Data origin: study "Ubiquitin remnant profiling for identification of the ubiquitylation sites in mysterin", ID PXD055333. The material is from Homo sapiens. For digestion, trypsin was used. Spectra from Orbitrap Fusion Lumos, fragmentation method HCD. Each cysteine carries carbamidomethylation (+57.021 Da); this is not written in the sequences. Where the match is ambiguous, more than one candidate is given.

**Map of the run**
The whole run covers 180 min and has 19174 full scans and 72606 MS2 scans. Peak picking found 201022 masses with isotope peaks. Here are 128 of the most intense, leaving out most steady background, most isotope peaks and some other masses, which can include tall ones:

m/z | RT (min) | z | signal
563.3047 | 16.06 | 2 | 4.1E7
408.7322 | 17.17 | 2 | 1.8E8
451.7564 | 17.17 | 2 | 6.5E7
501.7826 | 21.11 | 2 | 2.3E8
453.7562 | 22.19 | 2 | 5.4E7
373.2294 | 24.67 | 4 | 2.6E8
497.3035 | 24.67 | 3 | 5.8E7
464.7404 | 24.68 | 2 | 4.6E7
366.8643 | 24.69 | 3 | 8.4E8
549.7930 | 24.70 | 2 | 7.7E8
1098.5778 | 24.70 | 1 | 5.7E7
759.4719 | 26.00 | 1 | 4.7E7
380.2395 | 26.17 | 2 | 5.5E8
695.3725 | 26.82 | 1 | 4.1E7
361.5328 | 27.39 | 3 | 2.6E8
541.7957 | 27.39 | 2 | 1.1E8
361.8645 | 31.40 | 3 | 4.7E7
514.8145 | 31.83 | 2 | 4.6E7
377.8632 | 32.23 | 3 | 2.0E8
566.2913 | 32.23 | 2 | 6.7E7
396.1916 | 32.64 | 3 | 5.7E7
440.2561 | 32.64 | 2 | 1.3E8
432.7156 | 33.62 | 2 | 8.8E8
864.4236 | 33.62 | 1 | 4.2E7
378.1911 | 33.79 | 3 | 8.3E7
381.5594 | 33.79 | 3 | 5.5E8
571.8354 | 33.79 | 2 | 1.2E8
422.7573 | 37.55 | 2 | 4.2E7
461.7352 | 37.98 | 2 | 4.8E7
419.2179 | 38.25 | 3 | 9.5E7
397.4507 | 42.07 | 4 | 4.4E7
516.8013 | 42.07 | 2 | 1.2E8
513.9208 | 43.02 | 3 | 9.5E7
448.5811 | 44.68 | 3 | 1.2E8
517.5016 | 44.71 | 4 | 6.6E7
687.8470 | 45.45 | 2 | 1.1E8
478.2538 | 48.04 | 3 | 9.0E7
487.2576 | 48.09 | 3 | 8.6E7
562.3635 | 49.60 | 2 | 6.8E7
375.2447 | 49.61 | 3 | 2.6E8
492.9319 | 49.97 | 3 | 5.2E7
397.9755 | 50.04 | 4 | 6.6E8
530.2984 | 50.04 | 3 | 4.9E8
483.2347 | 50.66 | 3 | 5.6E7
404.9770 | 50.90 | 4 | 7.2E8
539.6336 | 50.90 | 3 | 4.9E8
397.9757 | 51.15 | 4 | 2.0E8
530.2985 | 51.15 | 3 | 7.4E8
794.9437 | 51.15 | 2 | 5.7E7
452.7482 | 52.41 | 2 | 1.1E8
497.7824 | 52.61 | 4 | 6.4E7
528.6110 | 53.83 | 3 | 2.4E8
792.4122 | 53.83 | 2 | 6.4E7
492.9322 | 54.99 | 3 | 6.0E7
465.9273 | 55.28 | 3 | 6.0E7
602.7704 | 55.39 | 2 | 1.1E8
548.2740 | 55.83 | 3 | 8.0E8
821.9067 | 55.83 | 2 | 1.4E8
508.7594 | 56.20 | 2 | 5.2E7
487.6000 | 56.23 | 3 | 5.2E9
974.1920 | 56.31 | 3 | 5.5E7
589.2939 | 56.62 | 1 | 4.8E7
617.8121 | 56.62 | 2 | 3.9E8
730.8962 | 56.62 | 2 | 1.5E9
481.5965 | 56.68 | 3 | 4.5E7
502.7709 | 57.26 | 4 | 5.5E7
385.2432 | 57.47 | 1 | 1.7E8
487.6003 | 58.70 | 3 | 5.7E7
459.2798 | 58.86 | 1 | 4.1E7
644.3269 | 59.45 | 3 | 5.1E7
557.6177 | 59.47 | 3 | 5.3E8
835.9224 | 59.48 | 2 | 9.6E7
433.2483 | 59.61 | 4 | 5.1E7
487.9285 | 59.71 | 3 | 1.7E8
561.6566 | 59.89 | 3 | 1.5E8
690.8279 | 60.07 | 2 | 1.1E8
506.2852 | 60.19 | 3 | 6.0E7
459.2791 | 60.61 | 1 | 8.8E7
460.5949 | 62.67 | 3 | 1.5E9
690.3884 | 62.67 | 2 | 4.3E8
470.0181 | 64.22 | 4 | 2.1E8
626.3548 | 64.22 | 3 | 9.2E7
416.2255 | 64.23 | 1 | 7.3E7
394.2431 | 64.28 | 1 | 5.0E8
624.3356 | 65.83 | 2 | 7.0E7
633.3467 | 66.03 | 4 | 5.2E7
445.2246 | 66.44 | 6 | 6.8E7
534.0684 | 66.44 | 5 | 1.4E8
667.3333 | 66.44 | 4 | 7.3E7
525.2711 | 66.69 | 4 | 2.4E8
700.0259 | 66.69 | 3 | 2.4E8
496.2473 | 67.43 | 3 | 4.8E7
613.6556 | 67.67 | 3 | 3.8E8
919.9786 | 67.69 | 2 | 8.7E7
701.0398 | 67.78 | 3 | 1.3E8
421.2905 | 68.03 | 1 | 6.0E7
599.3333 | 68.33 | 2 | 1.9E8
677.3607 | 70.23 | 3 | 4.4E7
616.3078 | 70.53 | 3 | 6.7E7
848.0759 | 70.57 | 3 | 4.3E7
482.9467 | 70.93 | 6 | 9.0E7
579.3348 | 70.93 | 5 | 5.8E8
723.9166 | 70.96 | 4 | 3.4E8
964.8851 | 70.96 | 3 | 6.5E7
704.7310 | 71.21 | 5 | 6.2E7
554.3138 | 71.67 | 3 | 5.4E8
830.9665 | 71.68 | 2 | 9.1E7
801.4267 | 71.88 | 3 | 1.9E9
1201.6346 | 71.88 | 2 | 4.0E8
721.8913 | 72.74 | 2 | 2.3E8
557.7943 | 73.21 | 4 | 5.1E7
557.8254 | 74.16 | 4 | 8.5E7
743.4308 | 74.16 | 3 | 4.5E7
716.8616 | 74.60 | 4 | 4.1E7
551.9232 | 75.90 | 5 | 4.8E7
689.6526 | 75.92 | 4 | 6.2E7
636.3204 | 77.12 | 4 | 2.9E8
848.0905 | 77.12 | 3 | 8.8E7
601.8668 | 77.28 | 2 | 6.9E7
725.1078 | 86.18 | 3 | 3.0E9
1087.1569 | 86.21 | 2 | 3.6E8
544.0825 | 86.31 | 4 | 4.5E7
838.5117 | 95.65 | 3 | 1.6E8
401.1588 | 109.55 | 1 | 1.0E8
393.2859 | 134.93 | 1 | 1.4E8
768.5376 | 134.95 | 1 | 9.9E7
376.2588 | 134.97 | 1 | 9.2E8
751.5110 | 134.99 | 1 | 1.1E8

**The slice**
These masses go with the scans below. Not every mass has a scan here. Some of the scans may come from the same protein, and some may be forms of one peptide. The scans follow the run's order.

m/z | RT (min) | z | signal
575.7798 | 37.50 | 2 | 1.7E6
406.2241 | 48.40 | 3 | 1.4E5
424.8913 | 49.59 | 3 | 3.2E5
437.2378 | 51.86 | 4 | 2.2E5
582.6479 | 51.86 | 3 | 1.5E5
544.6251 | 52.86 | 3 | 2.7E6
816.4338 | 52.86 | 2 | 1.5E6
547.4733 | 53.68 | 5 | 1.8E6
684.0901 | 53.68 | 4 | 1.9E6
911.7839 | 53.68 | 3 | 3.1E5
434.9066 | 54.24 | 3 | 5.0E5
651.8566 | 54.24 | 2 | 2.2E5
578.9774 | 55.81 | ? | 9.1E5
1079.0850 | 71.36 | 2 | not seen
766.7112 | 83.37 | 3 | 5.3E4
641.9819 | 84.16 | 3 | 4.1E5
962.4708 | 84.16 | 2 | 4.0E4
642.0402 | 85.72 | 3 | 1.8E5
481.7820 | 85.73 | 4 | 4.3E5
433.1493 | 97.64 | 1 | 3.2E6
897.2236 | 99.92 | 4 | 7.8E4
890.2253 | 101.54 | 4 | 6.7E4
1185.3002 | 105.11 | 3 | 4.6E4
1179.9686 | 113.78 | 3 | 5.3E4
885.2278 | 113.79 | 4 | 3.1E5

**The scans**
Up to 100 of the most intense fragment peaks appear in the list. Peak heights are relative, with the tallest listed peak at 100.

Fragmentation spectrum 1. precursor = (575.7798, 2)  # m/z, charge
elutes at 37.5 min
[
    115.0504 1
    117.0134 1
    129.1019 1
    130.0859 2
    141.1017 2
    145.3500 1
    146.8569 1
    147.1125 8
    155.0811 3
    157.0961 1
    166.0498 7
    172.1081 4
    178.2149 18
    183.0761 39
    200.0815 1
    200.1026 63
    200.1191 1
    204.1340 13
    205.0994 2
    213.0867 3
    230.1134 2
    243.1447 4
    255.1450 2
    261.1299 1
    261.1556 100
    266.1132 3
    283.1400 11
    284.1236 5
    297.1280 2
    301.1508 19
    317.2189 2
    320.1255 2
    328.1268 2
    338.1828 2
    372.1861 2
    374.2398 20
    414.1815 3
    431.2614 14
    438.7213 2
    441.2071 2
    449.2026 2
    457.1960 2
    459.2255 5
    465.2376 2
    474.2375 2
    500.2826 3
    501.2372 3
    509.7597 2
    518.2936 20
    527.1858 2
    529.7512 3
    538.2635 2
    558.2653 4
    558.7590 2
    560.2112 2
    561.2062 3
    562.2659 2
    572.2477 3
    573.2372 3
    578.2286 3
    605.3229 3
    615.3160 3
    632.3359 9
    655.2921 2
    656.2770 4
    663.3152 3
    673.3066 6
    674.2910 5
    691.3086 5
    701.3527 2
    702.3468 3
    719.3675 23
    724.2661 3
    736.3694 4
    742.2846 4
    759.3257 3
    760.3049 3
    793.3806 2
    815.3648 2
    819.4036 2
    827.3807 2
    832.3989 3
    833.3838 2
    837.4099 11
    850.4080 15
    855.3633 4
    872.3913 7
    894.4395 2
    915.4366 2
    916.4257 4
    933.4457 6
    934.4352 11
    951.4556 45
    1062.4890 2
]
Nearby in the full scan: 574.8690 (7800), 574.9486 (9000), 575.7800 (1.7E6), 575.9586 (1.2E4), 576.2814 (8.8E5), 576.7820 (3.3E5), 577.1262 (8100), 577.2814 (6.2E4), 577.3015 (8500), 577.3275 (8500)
Top candidate: QATASMK[+114.0429]DGK, probability 0.85; alternatively QATASMKDGK[+114.0429], probability 0.10
The fragments leave the site open.
From: D-3-phosphoglycerate dehydrogenase (PHGDH, O43175)
Ions assigned, taking the likeliest candidate:
129.1019,y1-18
130.0859,y1-17
147.1125,y1
172.1081,a2
183.0761,b2-17
200.1026,b2
204.1340,y2
283.1400,b3-18
284.1236,b3-17
301.1508,b3
372.1861,b4
441.2071,b5-18
572.2477,b6-18
573.2372,b6-17
815.3648,b7-17
832.3989,b7
833.3838,y7-17
850.4080,y7
933.4457,y8-18
934.4352,y8-17
951.4556,y8

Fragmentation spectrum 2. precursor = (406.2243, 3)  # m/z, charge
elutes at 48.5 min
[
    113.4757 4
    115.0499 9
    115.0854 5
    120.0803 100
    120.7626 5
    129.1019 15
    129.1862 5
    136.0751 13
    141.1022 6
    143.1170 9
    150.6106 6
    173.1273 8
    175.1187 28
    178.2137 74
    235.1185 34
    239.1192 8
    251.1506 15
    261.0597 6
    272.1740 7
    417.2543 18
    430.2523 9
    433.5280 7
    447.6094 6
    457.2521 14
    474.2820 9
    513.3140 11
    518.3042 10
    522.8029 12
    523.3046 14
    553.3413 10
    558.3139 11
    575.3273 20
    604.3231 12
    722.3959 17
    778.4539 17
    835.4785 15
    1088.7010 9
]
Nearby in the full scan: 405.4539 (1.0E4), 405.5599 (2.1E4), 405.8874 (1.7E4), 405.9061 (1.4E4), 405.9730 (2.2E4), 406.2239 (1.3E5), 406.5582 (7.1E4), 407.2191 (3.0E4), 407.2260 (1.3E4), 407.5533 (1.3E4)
Top candidate: FPHLFTGK[+114.0429]R, probability 0.99
From: Vacuolar protein sorting-associated protein 4A (VPS4A, Q9UN37) (or a close relative)
Ions assigned:
120.0803,imm(F)
175.1187,y1
417.2543,y2
457.2521,y3-17
474.2820,y3
575.3273,y4
722.3959,y5
835.4785,y6

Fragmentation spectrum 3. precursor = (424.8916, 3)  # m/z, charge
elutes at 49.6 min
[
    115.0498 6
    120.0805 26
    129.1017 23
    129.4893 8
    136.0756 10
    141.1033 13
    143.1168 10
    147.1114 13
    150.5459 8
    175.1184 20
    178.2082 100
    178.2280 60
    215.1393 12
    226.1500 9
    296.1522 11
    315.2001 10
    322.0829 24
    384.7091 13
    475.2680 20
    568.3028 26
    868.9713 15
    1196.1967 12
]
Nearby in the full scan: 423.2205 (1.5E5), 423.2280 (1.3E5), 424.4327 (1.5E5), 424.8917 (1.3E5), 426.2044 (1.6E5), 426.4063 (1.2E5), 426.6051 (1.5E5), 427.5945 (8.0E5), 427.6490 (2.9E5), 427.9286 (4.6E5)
Top candidate: no peptide assigned

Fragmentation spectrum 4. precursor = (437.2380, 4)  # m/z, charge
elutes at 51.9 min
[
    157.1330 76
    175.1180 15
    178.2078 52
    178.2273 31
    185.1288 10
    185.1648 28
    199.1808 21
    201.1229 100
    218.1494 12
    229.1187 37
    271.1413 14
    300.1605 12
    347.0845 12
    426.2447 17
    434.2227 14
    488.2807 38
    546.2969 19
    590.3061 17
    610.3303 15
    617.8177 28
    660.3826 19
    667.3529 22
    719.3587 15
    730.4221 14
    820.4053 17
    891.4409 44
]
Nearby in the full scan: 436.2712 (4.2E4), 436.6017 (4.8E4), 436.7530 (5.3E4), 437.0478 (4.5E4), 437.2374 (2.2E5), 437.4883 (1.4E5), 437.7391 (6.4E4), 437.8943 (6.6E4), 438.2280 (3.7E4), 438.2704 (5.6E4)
Top candidate: AIDLVTK[+114.0429]ATEEDKAK, probability 0.99
From: Vacuolar protein sorting-associated protein 4A (VPS4A, Q9UN37)
Ions assigned:
157.1330,a2
185.1288,b2
201.1229,y2-17
218.1494,y2
229.1187,int(ID)
617.8177,y10^2
667.3529,y11^2
719.3587,y6
820.4053,y7
891.4409,y8

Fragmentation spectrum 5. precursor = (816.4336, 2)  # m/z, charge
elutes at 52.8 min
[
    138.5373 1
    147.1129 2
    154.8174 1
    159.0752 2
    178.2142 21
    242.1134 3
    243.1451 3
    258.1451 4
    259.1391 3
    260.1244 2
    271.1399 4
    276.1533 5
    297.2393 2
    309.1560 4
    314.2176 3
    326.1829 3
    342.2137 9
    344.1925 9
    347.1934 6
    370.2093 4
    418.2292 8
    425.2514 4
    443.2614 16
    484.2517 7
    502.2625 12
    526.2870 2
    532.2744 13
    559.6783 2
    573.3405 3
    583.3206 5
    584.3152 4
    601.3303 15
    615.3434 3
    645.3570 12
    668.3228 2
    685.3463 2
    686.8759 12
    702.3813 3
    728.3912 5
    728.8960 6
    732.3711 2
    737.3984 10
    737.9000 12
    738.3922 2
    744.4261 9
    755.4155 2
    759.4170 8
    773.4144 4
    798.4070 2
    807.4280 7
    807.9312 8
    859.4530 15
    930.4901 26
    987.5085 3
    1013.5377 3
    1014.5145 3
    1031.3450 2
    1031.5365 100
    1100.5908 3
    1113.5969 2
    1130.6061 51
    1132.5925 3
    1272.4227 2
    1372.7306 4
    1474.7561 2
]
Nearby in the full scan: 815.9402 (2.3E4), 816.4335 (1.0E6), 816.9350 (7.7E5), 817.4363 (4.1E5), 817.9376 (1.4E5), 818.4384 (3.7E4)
Top candidate: SATK[+114.0429]VTADVINAAEK, probability 0.99
From: D-3-phosphoglycerate dehydrogenase (PHGDH, O43175)
Ions assigned:
147.1129,y1
159.0752,b2
242.1134,b3-18
258.1451,y2-18
260.1244,b3
276.1533,y2
314.2176,int(K[+114.0429]V-28)
326.1829,int(TK[+114.0429]-18)
342.2137,int(K[+114.0429]V)
344.1925,int(TK[+114.0429])
347.1934,y3
370.2093,int(INAA)
418.2292,y4
425.2514,int(TK[+114.0429]V-18)
443.2614,int(TK[+114.0429]V)
484.2517,b4-18
502.2625,b4
532.2744,y5
583.3206,b5-18
601.3303,b5
645.3570,y6
685.3463,b6-17
686.8759,y12^2
702.3813,b6
728.3912,y13-18^2
728.8960,y13-18^2+i
737.3984,y13^2
737.9000,y13^2+i
744.4261,y7
773.4144,b7
807.4280,prec-18^2
807.9312,prec-18^2+i
859.4530,y8
930.4901,y9
987.5085,b9
1014.5145,y10-17
1031.5365,y10
1100.5908,b10
1130.6061,y11

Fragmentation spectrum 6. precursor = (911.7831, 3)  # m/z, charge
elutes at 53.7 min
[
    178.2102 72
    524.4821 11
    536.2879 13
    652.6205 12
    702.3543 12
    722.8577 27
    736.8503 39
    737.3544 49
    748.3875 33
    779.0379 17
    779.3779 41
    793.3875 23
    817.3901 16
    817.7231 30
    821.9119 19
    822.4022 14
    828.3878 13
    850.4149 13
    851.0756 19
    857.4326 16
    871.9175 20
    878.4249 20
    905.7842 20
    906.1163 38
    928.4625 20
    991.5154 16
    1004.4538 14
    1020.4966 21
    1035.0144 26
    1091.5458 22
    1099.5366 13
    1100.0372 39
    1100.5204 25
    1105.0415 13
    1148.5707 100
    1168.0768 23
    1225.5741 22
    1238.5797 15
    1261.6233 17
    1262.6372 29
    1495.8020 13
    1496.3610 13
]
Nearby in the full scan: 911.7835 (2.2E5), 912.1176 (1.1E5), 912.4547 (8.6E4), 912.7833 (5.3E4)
Top candidate: ALVDHENVISCPHLGASTK[+114.0429]EAQSR, probability 0.99
From: D-3-phosphoglycerate dehydrogenase (PHGDH, O43175)
Ions assigned:
536.2879,b5
736.8503,b13^2
737.3544,b13^2+i
748.3875,y13^2
779.3779,b7
793.3875,b14^2
817.3901,y21^3
817.7231,y21^3+i
821.9119,b15^2
828.3878,y14^2
850.4149,y22^3
857.4326,b16^2
871.9175,y15^2
878.4249,b8
905.7842,prec-18^3
906.1163,prec-17^3
928.4625,y16^2
991.5154,b9
1020.4966,y8
1035.0144,y18^2
1091.5458,y9
1099.5366,y19^2
1148.5707,y10
1168.0768,y20^2
1225.5741,y21^2
1238.5797,b11

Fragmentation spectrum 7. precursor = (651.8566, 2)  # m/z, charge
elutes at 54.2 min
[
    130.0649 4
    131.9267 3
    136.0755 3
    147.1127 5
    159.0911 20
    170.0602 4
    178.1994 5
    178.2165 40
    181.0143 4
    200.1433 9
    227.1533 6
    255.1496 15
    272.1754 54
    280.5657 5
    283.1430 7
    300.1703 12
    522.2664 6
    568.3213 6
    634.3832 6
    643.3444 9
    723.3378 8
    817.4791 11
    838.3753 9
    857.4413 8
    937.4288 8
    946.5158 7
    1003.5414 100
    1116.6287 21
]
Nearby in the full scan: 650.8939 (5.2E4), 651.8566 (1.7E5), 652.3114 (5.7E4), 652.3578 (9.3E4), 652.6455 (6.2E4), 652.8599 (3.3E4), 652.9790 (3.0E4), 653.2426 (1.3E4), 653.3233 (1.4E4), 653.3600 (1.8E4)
Top candidate: WLGESEK[+114.0429]LVK, probability 0.98
From: Vacuolar protein sorting-associated protein 4A (VPS4A, Q9UN37) (or a close relative)
Ions assigned:
147.1127,y1
159.0911,imm(W)
272.1754,a2
300.1703,b2
643.3444,prec-17^2
817.4791,y6
946.5158,y7
1003.5414,y8
1116.6287,y9

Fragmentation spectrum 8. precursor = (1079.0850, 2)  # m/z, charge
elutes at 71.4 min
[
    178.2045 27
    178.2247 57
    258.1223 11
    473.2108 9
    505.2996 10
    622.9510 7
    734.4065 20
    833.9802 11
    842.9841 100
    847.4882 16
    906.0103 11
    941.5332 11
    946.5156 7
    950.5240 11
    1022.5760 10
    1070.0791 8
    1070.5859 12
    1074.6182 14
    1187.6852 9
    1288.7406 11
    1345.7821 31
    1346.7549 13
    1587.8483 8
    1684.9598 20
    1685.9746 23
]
Top candidate: AWAGSPK[+114.0429]GTIQVITQGTSLK, probability 0.90
From: D-3-phosphoglycerate dehydrogenase (PHGDH, O43175)
Ions assigned:
258.1223,b2
473.2108,b5
505.2996,y5
734.4065,y7
833.9802,y15-18^2
842.9841,y15^2
847.4882,y8
906.0103,y17-18^2
941.5332,y18-18^2
950.5240,y18^2
1070.0791,prec-18^2
1070.5859,prec-17^2
1074.6182,y10
1187.6852,y11
1288.7406,y12
1345.7821,y13
1684.9598,y15
1685.9746,y15+i

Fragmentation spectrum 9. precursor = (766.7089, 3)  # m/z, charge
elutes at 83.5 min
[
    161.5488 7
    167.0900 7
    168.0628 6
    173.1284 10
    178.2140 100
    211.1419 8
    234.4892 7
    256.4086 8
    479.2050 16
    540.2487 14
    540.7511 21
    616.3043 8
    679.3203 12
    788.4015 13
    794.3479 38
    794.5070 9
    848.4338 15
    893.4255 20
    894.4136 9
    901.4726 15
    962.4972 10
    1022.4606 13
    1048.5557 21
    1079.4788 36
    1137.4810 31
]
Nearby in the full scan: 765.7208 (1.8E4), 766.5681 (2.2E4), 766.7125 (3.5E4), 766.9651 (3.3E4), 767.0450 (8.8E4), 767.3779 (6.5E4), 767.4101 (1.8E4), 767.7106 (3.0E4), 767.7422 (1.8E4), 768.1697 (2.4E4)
Top candidate: [-17.0265]-QHK[+114.0429]PSIIFIDEVDSLCGSR, probability 0.99
From: Vacuolar protein sorting-associated protein 4A (VPS4A, Q9UN37)
Ions assigned:
479.2050,y4
679.3203,y6
788.4015,b6
794.3479,y7
893.4255,y8
901.4726,b7
1022.4606,y9
1048.5557,b8
1137.4810,y10

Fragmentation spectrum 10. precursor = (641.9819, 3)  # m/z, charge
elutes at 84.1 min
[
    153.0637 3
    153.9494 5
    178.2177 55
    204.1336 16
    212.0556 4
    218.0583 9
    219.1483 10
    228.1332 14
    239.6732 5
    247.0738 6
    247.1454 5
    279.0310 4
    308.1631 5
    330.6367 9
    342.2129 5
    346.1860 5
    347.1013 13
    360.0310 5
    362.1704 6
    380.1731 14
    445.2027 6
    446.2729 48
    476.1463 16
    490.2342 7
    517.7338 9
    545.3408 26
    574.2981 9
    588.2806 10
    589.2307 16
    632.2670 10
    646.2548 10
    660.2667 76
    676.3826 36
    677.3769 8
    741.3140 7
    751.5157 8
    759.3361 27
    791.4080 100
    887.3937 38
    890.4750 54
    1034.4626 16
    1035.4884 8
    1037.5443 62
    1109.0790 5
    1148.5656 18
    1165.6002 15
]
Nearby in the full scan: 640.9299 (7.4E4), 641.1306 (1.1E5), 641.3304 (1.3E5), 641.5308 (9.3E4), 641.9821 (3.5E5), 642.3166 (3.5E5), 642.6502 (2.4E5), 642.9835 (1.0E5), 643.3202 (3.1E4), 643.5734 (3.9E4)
Top candidate: CGEEIAVQFVDMVK[+114.0429]GK, probability 0.99
From: D-3-phosphoglycerate dehydrogenase (PHGDH, O43175)
Ions assigned:
204.1336,y2
218.0583,b2
219.1483,int(FV-28)
228.1332,int(VQ)
247.0738,int(DM)
247.1454,int(FV)
342.2129,int(VK[+114.0429])
347.1013,b3
362.1704,int(FVD)
446.2729,y3
476.1463,b4
545.3408,y4
574.2981,y9-18^2
588.2806,int(DMVK[+114.0429])
589.2307,b5
632.2670,a6
660.2667,b6
676.3826,y5
759.3361,b7
791.4080,y6
887.3937,b8
890.4750,y7
1034.4626,b9
1037.5443,y8
1148.5656,y9-17
1165.6002,y9

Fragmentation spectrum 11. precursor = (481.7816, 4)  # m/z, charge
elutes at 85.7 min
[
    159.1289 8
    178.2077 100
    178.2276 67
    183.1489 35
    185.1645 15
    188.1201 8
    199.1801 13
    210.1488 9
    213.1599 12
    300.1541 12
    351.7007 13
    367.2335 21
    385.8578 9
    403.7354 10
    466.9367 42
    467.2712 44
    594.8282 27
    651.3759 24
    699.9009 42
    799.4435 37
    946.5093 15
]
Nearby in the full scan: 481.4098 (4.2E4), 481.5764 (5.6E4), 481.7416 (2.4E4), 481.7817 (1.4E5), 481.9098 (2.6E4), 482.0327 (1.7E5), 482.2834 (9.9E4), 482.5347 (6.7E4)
Top candidate: EAVILPIK[+114.0429]FPHLFTGK, probability 0.90
From: Vacuolar protein sorting-associated protein 4A (VPS4A, Q9UN37) (or a close relative)
Ions assigned:
300.1541,b3
351.7007,y6^2
466.9367,y11^3
467.2712,y11^3+i
594.8282,y9^2
651.3759,y10^2
699.9009,y11^2
799.4435,y7
946.5093,y8

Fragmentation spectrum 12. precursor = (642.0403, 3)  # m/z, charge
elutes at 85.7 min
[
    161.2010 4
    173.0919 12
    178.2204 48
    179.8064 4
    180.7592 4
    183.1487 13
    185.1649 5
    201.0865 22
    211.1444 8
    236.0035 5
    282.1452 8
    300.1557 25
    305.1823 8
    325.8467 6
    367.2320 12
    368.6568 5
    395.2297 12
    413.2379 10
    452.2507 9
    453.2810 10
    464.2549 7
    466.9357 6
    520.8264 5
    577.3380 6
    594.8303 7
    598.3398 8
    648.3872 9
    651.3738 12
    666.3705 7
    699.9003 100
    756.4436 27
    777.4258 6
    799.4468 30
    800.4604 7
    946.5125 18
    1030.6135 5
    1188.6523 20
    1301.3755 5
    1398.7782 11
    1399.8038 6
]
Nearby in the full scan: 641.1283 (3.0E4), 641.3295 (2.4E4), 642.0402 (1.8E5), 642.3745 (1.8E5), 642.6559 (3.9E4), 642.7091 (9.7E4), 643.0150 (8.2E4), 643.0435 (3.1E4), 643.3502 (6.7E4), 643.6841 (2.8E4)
Same neutral mass as scan 11, in a different charge state and at about the same time. The peaks in common include that scan's b3, y7, y8, y9^2, y10^2 and y11^2.
Top candidate: EAVILPIK[+114.0429]FPHLFTGK, probability 0.99
From: Vacuolar protein sorting-associated protein 4A (VPS4A, Q9UN37) (or a close relative)
Ions assigned:
173.0919,a2
183.1487,int(LP-28)
201.0865,b2
211.1444,int(LP)
282.1452,b3-18
300.1557,b3
305.1823,y3
395.2297,b4-18
413.2379,b4
452.2507,y4
453.2810,int(PIK[+114.0429])
594.8303,y9^2
651.3738,y10^2
699.9003,y11^2
756.4436,y12^2
799.4468,y7
946.5125,y8
1188.6523,y9
1398.7782,y11

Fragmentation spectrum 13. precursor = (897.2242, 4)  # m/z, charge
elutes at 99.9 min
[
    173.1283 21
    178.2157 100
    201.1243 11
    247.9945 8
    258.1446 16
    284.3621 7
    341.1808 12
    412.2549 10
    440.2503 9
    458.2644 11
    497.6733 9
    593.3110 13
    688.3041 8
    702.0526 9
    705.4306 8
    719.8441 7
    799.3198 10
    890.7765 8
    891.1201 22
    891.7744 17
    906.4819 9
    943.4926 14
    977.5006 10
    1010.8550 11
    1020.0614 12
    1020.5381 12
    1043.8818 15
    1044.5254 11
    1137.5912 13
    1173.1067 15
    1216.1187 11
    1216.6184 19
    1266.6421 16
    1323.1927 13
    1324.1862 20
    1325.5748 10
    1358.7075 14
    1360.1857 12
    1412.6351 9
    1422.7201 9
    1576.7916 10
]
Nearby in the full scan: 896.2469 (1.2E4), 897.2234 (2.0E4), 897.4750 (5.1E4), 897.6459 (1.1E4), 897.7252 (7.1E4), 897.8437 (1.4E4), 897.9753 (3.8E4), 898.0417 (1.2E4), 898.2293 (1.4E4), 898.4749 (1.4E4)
Top candidate: SLTGVVNAQALTSAFSPHTKPW[+31.9898]IGLAEALGTLM[+15.9949]R, probability 0.30
From: D-3-phosphoglycerate dehydrogenase (PHGDH, O43175), if the peptide is right
Ions assigned:
173.1283,a2
201.1243,b2
258.1446,int(TGV)
341.1808,b4-18
440.2503,b5-18
458.2644,b5
593.3110,y5
906.4819,y8
977.5006,y9
1216.1187,y22^2
1216.6184,y22^2+i
1266.6421,y23^2
1323.1927,y24^2
1358.7075,y25^2
1422.7201,y26^2

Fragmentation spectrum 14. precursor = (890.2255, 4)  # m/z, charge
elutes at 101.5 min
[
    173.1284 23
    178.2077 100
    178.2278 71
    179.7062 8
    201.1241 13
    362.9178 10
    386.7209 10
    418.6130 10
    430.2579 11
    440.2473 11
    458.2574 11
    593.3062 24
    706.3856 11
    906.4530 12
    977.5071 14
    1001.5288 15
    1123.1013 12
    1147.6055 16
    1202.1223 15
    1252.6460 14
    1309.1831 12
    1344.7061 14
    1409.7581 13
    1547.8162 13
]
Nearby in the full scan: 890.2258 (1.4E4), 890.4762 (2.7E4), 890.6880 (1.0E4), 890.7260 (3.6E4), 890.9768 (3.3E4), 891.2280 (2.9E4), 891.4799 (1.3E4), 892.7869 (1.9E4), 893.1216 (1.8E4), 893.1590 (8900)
Top candidate: SLTGVVNAQALTSAFSPHTKPW[+3.9949]IGLAEALGTLM[+15.9949]R, probability 0.35
From: D-3-phosphoglycerate dehydrogenase (PHGDH, O43175), if the peptide is right
Ions assigned:
173.1284,a2
201.1241,b2
440.2473,b5-18
458.2574,b5
593.3062,y5
706.3856,y6
977.5071,y9
1123.1013,y20^2
1147.6055,y11
1202.1223,y22^2
1252.6460,y23^2
1309.1831,y24^2
1344.7061,y25^2
1547.8162,b16

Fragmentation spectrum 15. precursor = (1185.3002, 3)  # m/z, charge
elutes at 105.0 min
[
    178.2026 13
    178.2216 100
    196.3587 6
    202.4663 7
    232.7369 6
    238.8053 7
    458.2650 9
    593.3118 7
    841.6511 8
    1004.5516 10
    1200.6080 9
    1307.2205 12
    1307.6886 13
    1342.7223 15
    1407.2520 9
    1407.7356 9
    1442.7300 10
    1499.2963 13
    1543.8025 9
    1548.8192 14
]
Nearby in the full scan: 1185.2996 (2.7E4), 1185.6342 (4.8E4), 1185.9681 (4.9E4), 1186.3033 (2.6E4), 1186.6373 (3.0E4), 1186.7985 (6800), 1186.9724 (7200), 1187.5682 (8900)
Top candidate: SLTGVVNAQALTSAFSPHTKPWIGLAEALGTLM[+15.9949]R, probability 0.60
From: D-3-phosphoglycerate dehydrogenase (PHGDH, O43175), if the peptide is right
Ions assigned:
458.2650,b5
593.3118,y5
1307.2205,y24^2
1342.7223,y25^2
1499.2963,y28^2
1548.8192,y29^2

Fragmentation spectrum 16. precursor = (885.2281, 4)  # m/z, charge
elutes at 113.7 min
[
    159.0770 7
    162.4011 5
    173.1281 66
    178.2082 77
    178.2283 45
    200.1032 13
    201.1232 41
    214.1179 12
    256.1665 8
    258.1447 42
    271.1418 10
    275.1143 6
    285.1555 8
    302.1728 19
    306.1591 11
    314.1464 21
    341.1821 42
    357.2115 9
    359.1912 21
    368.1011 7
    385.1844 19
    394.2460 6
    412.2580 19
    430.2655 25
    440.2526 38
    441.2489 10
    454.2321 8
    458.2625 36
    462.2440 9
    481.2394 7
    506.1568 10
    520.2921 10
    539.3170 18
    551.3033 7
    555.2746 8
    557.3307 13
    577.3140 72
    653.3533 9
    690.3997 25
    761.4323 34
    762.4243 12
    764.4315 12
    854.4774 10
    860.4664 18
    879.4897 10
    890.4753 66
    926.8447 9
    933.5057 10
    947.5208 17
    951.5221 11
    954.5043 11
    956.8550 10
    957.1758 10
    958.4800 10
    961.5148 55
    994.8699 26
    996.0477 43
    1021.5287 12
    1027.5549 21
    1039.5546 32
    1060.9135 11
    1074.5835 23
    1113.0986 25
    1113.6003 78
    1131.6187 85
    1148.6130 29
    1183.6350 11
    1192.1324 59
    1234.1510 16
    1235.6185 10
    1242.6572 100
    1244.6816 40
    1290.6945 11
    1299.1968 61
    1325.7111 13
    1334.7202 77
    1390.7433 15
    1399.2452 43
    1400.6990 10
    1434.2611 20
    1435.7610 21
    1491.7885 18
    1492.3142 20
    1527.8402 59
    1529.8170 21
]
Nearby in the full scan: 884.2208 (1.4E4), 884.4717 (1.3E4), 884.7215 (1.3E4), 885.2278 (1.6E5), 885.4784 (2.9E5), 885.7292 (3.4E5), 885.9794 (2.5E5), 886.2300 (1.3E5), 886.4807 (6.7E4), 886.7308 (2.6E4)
Top candidate: SLTGVVNAQALTSAFSPHTKPWIGLAEALGTLMR, probability 0.99
From: D-3-phosphoglycerate dehydrogenase (PHGDH, O43175)
Ions assigned:
159.0770,int(TG)
173.1281,a2
200.1032,int(AQ)
201.1232,b2
214.1179,int(VN)
256.1665,int(GVV)
258.1447,int(TGV)
271.1418,int(AQA)
285.1555,int(VNA)
302.1728,b3
306.1591,y2
314.1464,int(NAQ)
341.1821,b4-18
357.2115,int(TGVV)
359.1912,b4
385.1844,int(NAQA)
430.2655,a5
440.2526,b5-18
458.2625,b5
520.2921,y4
539.3170,b6-18
557.3307,b6
577.3140,y5
653.3533,b7-18
690.3997,y6
761.4323,y7
764.4315,y14^2
890.4753,y8
947.5208,y17^2
961.5148,y9
996.0477,y18^2
1027.5549,y29^3
1039.5546,y19^2
1074.5835,y10
1113.0986,y20^2
1113.6003,y11-18
1131.6187,y11
1148.6130,y21^2
1183.6350,y22-17^2
1192.1324,y22^2
1234.1510,y23-17^2
1242.6572,b13
1244.6816,y12
1290.6945,y24-17^2
1299.1968,y24^2
1325.7111,y25-18^2
1334.7202,y25^2
1434.2611,y27^2
1527.8402,y14
1529.8170,b16-18

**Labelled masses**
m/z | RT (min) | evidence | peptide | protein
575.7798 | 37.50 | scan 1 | QATASMK[+114.0429]DGK (site uncertain) | PHGDH
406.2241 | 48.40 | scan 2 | FPHLFTGK[+114.0429]R | VPS4A (or a close relative)
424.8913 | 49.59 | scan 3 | unassigned | -
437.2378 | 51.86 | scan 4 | AIDLVTK[+114.0429]ATEEDKAK | VPS4A
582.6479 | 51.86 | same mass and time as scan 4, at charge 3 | AIDLVTK[+114.0429]ATEEDKAK | VPS4A
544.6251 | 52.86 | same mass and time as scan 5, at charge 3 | SATK[+114.0429]VTADVINAAEK | PHGDH
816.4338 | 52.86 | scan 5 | SATK[+114.0429]VTADVINAAEK | PHGDH
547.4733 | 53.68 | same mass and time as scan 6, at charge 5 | ALVDHENVISCPHLGASTK[+114.0429]EAQSR | PHGDH
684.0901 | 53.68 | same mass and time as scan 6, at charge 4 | ALVDHENVISCPHLGASTK[+114.0429]EAQSR | PHGDH
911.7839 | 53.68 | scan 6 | ALVDHENVISCPHLGASTK[+114.0429]EAQSR | PHGDH
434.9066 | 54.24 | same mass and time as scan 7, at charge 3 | WLGESEK[+114.0429]LVK | VPS4A (or a close relative)
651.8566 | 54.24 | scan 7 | WLGESEK[+114.0429]LVK | VPS4A (or a close relative)
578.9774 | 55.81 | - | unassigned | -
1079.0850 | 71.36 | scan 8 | AWAGSPK[+114.0429]GTIQVITQGTSLK | PHGDH
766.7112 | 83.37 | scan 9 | [-17.0265]-QHK[+114.0429]PSIIFIDEVDSLCGSR | VPS4A
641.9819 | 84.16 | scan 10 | CGEEIAVQFVDMVK[+114.0429]GK | PHGDH
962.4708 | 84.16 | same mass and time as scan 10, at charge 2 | CGEEIAVQFVDMVK[+114.0429]GK | PHGDH
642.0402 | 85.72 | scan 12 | EAVILPIK[+114.0429]FPHLFTGK | VPS4A (or a close relative)
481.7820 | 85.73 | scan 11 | EAVILPIK[+114.0429]FPHLFTGK | VPS4A (or a close relative)
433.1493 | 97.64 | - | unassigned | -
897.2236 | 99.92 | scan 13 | SLTGVVNAQALTSAFSPHTKPW[+31.9898]IGLAEALGTLM[+15.9949]R (only a guess) | PHGDH, if the peptide is right
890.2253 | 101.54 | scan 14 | SLTGVVNAQALTSAFSPHTKPW[+3.9949]IGLAEALGTLM[+15.9949]R (only a guess) | PHGDH, if the peptide is right
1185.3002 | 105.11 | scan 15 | SLTGVVNAQALTSAFSPHTKPWIGLAEALGTLM[+15.9949]R (uncertain) | PHGDH, if the peptide is right
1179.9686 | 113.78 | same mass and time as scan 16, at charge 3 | SLTGVVNAQALTSAFSPHTKPWIGLAEALGTLMR | PHGDH
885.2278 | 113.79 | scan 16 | SLTGVVNAQALTSAFSPHTKPWIGLAEALGTLMR | PHGDH

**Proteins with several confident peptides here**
- Scans 1, 5, 6, 8, 10 and 16: 6 peptides of D-3-phosphoglycerate dehydrogenase (PHGDH, O43175). These scans cover residues 55-69, 123-132 and 271-364 of its 533 residues. Scans 13, 14 and 15 may belong here too.
- Scans 2, 4, 7, 9, 11 and 12: 5 peptides of Vacuolar protein sorting-associated protein 4A (VPS4A, Q9UN37). These scans cover residues 9-23, 141-157, 201-210 and 218-236 of its 437 residues. 3 of the peptides could also come from a close relative.